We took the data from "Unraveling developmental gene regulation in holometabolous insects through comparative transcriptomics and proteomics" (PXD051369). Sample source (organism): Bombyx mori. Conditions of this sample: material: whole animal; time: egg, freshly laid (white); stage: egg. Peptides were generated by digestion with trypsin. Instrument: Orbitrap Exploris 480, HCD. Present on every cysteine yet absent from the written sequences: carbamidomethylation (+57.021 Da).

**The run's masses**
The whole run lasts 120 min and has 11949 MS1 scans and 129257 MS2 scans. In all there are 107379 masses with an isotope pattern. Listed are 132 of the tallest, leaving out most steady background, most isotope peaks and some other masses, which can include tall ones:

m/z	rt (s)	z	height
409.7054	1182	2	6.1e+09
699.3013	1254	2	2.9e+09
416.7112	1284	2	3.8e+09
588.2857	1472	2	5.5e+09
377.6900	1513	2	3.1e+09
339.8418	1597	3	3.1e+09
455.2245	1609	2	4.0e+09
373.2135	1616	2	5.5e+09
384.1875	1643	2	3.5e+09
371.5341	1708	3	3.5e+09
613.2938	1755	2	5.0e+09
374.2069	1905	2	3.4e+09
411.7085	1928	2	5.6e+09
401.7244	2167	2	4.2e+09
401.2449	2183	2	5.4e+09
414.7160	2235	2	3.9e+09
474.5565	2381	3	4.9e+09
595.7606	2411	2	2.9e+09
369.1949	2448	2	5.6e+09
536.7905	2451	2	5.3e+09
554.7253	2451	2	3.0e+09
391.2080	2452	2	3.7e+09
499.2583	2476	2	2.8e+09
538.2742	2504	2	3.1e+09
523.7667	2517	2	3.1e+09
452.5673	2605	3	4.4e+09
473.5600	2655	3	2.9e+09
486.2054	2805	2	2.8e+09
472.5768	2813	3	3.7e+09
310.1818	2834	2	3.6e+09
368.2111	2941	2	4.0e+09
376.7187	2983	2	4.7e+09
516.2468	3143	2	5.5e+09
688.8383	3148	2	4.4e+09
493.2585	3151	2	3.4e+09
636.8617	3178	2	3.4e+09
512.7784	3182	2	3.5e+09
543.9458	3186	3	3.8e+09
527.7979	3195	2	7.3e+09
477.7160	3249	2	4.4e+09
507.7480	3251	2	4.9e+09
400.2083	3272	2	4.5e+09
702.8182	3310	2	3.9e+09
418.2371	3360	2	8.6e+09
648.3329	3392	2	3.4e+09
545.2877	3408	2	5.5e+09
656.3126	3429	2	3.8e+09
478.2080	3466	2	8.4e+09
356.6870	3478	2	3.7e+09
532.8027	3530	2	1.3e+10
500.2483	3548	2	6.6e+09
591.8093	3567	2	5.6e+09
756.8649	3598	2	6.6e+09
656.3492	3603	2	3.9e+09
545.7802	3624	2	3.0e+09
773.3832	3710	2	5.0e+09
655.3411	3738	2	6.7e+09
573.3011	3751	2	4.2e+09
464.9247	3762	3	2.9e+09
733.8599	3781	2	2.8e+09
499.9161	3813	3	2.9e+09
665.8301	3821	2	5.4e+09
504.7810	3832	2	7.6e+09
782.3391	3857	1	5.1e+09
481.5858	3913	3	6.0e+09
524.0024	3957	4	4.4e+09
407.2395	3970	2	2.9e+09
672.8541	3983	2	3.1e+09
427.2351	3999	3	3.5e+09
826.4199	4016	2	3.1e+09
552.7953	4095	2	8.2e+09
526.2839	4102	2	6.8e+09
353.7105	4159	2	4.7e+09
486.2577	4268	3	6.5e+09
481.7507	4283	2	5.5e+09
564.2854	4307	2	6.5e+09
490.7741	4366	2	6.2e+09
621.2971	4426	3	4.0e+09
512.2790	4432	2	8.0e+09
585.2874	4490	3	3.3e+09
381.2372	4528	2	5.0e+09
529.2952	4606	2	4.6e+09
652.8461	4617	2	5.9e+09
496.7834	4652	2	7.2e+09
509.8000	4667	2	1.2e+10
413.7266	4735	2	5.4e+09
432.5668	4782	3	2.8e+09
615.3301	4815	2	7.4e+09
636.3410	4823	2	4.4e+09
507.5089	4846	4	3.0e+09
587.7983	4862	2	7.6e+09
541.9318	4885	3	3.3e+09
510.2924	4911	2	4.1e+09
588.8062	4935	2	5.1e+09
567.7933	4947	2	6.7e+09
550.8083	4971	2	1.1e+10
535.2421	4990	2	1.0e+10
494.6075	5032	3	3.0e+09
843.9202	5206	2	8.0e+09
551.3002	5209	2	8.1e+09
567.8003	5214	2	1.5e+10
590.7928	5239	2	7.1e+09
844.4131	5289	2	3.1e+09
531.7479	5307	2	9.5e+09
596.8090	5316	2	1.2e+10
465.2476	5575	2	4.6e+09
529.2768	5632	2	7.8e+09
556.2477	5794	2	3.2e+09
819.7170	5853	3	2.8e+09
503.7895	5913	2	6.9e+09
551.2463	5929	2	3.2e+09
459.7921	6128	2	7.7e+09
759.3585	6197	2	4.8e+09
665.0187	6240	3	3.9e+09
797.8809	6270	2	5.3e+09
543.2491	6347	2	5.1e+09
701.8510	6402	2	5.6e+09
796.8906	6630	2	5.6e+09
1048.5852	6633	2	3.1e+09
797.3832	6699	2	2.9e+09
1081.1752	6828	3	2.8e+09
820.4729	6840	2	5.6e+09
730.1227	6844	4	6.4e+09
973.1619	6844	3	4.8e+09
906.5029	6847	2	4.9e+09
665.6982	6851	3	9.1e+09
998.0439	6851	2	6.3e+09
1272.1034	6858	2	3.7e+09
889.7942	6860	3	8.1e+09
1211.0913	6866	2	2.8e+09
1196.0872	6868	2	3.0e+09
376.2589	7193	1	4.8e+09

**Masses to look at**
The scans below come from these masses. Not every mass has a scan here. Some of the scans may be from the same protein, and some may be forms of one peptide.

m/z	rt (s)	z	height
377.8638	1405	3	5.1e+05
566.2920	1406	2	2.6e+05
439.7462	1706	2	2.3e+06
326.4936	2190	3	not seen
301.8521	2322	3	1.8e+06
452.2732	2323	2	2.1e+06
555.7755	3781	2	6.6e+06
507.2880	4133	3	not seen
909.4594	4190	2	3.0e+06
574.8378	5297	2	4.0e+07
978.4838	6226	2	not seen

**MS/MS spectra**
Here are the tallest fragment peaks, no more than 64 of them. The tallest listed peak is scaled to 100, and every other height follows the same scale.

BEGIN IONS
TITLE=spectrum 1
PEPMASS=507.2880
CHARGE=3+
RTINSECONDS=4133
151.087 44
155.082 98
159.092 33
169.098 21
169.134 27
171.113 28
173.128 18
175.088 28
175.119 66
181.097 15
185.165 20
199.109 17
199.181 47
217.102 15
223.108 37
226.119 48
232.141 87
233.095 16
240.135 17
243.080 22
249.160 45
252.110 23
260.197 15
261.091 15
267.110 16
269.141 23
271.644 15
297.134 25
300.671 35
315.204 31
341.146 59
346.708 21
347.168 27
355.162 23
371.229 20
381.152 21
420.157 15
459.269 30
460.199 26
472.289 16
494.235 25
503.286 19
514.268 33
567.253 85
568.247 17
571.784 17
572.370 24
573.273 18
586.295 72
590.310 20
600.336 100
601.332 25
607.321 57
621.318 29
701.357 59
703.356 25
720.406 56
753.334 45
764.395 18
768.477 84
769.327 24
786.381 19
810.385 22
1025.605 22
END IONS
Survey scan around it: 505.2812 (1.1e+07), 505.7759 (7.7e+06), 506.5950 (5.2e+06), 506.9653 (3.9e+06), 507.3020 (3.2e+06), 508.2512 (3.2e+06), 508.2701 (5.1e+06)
What each peak is:
260.197	y2 +LK
503.286	y4 +DQ
600.336	y5 +P
300.671	y5^2
607.321	b5
720.406	b6 +L
371.229	y3-NH3
199.181	a2
Peptide candidates:
  ILNHELVTPDQLK (fairly high)

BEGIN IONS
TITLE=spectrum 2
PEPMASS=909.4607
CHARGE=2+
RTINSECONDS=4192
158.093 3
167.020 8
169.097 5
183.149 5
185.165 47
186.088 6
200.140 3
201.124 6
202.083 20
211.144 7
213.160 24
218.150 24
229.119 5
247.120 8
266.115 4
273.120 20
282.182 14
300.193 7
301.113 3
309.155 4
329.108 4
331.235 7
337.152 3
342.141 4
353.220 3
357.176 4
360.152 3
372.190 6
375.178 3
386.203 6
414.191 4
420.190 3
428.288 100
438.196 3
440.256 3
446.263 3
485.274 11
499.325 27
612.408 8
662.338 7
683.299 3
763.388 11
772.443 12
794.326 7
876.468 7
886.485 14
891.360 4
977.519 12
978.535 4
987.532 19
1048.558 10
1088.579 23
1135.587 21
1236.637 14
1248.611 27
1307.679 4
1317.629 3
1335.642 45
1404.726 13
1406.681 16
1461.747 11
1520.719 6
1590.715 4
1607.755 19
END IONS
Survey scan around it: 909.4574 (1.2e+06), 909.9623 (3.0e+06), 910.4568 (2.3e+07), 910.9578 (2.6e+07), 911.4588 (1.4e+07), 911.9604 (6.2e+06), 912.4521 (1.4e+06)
What each peak is:
331.235	y3 +ALK
446.263	y4 +D
662.338	y6 +SE
763.388	y7 +T
876.468	y8 +L
977.519	y9 +T
1048.558	y10 +A
1135.587	y11 +S
1236.637	y12 +T
1307.679	y13 +A
1404.726	y14 +P
1461.747	y15 +G
229.119	b2 +LD
357.176	b3 +Q
201.124	a2
Peptide candidates:
  LDQGPATSATLTSEDALK (fairly high)
Likely interfering peptide: VISNASCTTNCLAPLAK (2+, m/z 910.45): b2 213.160, y2 218.150, b3 300.193, y4 428.288, b5 485.274, y5 499.325, y6 612.408, y7 772.443, y8 886.485, y9 987.532, y10 1088.579, y11 1248.611, y12 1335.642, y13 1406.681, y14 1520.719, y15 1607.755

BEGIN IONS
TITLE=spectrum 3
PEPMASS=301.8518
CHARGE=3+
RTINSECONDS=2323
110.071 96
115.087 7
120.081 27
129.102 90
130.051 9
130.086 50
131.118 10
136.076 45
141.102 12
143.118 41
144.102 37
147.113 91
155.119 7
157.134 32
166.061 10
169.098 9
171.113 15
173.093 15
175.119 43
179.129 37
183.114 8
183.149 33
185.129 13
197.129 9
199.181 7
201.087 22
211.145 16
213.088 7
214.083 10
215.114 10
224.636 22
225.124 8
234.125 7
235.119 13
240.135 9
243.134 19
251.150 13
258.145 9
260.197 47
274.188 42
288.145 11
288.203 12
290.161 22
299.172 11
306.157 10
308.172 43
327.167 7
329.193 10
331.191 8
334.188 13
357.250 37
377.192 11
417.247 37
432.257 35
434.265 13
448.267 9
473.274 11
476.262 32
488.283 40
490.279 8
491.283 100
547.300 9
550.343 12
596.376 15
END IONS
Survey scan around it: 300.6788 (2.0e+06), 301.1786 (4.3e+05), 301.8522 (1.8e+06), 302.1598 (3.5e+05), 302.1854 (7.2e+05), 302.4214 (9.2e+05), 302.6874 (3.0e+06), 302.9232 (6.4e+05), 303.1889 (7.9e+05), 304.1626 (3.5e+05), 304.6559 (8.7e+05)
What each peak is:
147.113	y1 +K
260.197	y2 +L
357.250	y3 +P
179.129	y3^2
596.376	y6 +PAA
171.113	b2 +GI
308.172	b3 +H
476.262	b5 +PA
547.300	b6 +A
129.102	y1-H2O
130.086	y1-NH3
290.161	b3-H2O
143.118	a2
448.267	a5
240.135	internal PAA
306.157	internal HPA
377.192	internal HPAA
110.071	imm. H
Peptide candidates:
  GIHPAAPLK (high)

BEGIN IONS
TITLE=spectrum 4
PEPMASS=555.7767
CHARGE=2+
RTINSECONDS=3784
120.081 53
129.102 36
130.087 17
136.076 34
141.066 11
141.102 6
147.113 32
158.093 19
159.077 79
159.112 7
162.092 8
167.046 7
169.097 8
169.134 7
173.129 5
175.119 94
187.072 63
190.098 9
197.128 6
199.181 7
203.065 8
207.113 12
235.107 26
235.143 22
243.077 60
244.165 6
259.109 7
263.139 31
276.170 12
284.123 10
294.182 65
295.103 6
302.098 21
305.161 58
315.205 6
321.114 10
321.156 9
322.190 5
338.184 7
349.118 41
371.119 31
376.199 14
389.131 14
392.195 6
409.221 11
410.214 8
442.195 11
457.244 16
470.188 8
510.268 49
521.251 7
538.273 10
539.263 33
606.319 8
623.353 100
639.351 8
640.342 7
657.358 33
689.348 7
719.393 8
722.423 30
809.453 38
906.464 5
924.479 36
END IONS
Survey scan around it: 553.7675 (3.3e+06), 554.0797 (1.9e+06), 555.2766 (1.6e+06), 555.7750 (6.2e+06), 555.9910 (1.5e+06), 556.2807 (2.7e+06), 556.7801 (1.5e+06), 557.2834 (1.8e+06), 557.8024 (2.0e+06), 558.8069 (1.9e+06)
What each peak is:
175.119	y1 +R
338.184	y2 +Y
409.221	y3 +A
510.268	y4 +T
623.353	y5 +I
722.423	y6 +V
809.453	y7 +S
924.479	y8 +D
187.072	b2 +DA
302.098	b3 +D
389.131	b4 +S
158.093	y1-NH3
321.156	y2-NH3
392.195	y3-NH3
906.464	y8-H2O
371.119	b4-H2O
470.188	b5-H2O
159.077	a2
203.065	internal DS
207.113	internal AY-CO
235.107	internal AY
136.076	imm. Y
Peptide candidates:
  DADSVITAYR (high)

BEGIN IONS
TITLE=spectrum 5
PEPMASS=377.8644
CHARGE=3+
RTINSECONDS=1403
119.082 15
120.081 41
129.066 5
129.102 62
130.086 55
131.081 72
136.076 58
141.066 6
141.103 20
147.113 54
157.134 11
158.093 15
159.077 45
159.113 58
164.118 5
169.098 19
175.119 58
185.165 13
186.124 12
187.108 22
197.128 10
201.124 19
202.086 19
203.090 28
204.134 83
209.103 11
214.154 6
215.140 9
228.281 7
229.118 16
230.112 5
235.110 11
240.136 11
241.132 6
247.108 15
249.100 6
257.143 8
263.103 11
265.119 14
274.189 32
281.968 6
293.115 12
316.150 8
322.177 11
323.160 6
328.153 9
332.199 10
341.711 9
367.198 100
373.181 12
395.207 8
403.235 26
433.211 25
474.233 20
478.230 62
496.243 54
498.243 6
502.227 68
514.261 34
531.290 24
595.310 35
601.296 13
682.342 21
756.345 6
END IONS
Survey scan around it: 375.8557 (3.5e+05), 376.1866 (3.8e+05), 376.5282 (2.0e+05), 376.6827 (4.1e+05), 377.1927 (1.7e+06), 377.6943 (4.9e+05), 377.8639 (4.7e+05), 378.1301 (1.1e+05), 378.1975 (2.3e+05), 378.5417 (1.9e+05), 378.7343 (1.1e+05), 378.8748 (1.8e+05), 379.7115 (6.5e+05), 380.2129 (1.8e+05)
What each peak is:
175.119	y1 +R
274.189	y2 +V
403.235	y3 +E
531.290	y4 +Q
373.181	b3 +TRD
502.227	b4 +E
601.296	b5 +V
158.093	y1-NH3
514.261	y4-NH3
257.143	y4-H2O^2
241.132	b2-NH3
474.233	a4
Peptide candidates:
  TRDEVQEVR (high)

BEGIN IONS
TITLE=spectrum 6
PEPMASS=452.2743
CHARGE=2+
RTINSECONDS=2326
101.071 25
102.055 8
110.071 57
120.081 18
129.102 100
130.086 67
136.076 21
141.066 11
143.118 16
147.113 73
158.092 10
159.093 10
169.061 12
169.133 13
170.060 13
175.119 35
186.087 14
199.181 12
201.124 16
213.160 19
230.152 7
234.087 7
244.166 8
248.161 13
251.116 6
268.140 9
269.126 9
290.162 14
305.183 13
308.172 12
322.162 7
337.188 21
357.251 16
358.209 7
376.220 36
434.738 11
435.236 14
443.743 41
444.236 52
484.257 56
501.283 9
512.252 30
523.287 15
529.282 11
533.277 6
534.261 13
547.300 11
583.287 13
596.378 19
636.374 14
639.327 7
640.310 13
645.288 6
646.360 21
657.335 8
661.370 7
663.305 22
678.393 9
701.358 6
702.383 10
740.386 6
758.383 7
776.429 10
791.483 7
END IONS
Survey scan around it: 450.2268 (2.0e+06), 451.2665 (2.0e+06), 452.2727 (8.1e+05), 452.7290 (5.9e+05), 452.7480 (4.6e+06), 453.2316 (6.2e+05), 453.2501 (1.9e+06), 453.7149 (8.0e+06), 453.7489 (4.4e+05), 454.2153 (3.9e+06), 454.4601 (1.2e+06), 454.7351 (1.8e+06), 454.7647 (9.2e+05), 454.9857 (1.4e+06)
The same neutral mass as scan 3, in a different charge state and at about the same time. Shared peaks include scan 3's b3, b6, y1, y3 and y6.
What each peak is:
147.113	y1 +K
357.251	y3 +PL
596.378	y6 +PAA
308.172	b3 +GIH
547.300	b6 +PAA
129.102	y1-H2O
130.086	y1-NH3
290.162	b3-H2O
143.118	a2
337.188	internal PAAP
110.071	imm. H
Peptide candidates:
  GIHPAAPLK (medium)

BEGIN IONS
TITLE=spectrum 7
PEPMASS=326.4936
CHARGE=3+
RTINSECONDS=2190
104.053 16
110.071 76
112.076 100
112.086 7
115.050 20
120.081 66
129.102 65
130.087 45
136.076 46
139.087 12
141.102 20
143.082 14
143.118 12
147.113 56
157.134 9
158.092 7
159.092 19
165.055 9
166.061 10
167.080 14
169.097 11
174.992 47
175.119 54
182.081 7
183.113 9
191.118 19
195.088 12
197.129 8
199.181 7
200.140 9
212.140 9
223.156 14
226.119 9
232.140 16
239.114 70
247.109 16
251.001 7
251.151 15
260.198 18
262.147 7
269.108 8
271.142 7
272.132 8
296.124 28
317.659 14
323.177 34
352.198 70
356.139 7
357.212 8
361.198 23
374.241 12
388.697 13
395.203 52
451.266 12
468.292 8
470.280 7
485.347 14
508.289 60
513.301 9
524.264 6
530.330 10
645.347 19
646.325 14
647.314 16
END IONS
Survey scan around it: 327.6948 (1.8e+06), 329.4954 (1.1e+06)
What each peak is:
175.119	y1 +R
232.140	y2 +G
395.203	y3 +Y
508.289	y4 +L
645.347	y5 +H
323.177	y5^2
388.697	y6^2 +M
115.050	b2 +GG
158.092	y1-NH3
356.139	internal SMH
104.053	imm. M
110.071	imm. H
112.086	imm. R-NH3
136.076	imm. Y
Peptide candidates:
  GGSMHLYGR (high)

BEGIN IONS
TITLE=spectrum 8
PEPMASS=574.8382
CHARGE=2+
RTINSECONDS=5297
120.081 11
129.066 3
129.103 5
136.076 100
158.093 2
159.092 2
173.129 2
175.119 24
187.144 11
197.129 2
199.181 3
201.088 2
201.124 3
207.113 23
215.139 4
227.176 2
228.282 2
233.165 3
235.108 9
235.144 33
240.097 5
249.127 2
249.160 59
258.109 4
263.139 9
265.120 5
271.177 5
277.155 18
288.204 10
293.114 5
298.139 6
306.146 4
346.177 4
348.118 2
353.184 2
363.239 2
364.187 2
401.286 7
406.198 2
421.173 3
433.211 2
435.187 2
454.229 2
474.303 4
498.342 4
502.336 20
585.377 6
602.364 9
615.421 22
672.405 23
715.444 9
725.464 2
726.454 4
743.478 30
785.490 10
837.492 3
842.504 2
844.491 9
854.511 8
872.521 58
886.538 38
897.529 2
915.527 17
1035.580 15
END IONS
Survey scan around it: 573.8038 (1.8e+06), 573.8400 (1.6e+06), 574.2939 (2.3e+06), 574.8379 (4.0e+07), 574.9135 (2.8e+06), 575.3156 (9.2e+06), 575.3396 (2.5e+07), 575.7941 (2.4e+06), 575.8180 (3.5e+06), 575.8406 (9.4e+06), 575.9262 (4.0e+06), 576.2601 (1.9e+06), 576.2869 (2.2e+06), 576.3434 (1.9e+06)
What each peak is:
175.119	y1 +R
288.204	y2 +L
401.286	y3 +I
502.336	y4 +T
615.421	y5 +L
743.478	y6 +Q
872.521	y7 +E
1035.580	y8 +Y
277.155	b2 +LY
406.198	b3 +E
158.093	y1-NH3
271.177	y2-NH3
725.464	y6-H2O
726.454	y6-NH3
363.239	y6-H2O^2
854.511	y7-H2O
249.160	a2
187.144	internal LT-CO
197.129	internal LT-H2O
199.181	internal IL-CO
215.139	internal LT
227.176	internal IL
240.097	internal EQ-H2O
258.109	internal EQ
265.120	internal YE-CO
293.114	internal YE
421.173	internal YEQ
136.076	imm. Y
Peptide candidates:
  LYEQLTILR (high)

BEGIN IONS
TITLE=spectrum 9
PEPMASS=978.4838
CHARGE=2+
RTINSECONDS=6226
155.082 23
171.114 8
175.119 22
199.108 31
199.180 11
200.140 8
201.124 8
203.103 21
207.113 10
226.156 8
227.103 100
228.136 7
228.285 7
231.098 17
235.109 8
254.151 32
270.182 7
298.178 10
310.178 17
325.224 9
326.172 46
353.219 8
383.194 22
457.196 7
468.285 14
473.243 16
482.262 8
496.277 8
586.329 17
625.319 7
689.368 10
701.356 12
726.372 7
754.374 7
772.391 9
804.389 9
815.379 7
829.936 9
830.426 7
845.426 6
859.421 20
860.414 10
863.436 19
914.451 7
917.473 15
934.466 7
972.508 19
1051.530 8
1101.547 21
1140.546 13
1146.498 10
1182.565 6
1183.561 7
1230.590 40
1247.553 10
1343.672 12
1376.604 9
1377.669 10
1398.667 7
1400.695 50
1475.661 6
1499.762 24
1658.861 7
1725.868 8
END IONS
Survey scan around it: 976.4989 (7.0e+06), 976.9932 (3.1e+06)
What each peak is:
310.178	y2 +YK
473.243	y3 +Y
586.329	y4 +I
701.356	y5 +D
772.391	y6 +A
859.421	y7 +S
972.508	y8 +L
1101.547	y9 +E
1230.590	y10 +E
1343.672	y11 +I
1400.695	y12 +G
1499.762	y13 +V
1725.868	y15 +PE
863.436	y15^2
231.098	b2 +TE
457.196	b4 +PE
726.372	b7 +VGI
754.374	y6-H2O
203.103	a2
270.182	internal VGI
326.172	internal PEV
383.194	internal PEVG
496.277	internal PEVGI
625.319	internal PEVGIE
Peptide candidates:
  TEPEVGIEELSADIYYK (fairly high)

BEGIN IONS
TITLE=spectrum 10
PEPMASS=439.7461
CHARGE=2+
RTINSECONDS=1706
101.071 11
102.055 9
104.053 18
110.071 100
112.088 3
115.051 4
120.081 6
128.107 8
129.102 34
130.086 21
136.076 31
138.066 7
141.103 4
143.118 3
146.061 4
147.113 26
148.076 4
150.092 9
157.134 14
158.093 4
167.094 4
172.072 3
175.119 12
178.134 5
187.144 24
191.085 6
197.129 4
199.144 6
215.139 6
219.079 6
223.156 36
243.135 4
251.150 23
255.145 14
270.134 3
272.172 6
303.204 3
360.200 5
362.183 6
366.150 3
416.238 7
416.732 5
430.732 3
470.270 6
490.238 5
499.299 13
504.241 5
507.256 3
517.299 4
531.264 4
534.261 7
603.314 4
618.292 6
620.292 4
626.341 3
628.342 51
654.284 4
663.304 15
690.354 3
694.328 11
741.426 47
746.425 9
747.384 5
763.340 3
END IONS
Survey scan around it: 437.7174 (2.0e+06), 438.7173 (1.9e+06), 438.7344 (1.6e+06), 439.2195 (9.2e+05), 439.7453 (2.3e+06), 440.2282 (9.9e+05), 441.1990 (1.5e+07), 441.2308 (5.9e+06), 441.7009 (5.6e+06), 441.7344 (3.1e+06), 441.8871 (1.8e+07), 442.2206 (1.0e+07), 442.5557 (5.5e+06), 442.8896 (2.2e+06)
What each peak is:
175.119	y1 +R
272.172	y2 +P
499.299	y4 +VQ
628.342	y5 +E
741.426	y6 +L
251.150	b2 +HL
158.093	y1-NH3
255.145	y2-NH3
362.183	b3-H2O
223.156	a2
215.139	internal LE-CO
243.135	internal LE
101.071	imm. Q
102.055	imm. E
110.071	imm. H
112.088	imm. R-NH3
Peptide candidates:
  HLEVQPR (high)

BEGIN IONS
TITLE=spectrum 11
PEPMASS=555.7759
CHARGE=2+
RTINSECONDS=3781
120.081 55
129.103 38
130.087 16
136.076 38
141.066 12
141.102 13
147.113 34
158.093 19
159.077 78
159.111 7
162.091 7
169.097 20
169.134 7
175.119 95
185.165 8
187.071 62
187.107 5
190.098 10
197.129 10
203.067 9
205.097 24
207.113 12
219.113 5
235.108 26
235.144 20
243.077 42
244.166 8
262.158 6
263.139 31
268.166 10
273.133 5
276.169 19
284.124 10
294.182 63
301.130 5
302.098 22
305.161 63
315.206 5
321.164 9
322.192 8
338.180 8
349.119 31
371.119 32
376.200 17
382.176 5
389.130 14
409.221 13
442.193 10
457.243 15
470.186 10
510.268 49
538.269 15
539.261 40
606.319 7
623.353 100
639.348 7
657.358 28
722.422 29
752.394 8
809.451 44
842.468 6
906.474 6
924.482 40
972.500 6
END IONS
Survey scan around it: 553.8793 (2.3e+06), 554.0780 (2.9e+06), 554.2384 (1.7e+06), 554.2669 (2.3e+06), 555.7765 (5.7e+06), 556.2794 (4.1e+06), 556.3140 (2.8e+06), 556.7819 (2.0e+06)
Same precursor as scan 4 and at about the same time. The peaks in common include scan 4's y1, y2, y3, y4, y5, y6, y7 and y8.
What each peak is:
175.119	y1 +R
338.180	y2 +Y
409.221	y3 +A
510.268	y4 +T
623.353	y5 +I
722.422	y6 +V
809.451	y7 +S
924.482	y8 +D
187.071	b2 +DA
302.098	b3 +D
389.130	b4 +S
158.093	y1-NH3
606.319	y5-NH3
906.474	y8-H2O
371.119	b4-H2O
470.186	b5-H2O
159.077	a2
159.111	internal SV-CO
169.097	internal SV-H2O
187.107	internal SV
203.067	internal DS
207.113	internal AY-CO
235.108	internal AY
136.076	imm. Y
Peptide candidates:
  DADSVITAYR (high)

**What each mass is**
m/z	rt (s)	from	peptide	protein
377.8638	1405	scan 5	TRDEVQEVR	l(b002)
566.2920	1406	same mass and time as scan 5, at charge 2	TRDEVQEVR	l(b002)
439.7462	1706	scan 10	HLEVQPR	l(b002)
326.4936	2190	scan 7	GGSMHLYGR	l(b002)
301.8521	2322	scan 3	GIHPAAPLK	l(b002)
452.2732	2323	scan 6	GIHPAAPLK (uncertain)	l(b002), if the peptide is right
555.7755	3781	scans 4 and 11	DADSVITAYR	l(b002)
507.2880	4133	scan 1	ILNHELVTPDQLK	l(b002)
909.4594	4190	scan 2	LDQGPATSATLTSEDALK	l(b002)
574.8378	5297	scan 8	LYEQLTILR	l(b002)
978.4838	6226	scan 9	TEPEVGIEELSADIYYK	l(b002)

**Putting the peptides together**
- Scans 1, 2, 3, 4, 5, 7, 8, 9, 10 and 11: 9 peptides of Pyruvate dehydrogenase E1 component subunit alpha (l(b002), A5JTL8). These scans cover residues 49-75, 113-122, 153-161, 306-314, 327-339, 358-374 and 382-397 of its 399 residues. Scan 6 may belong here too.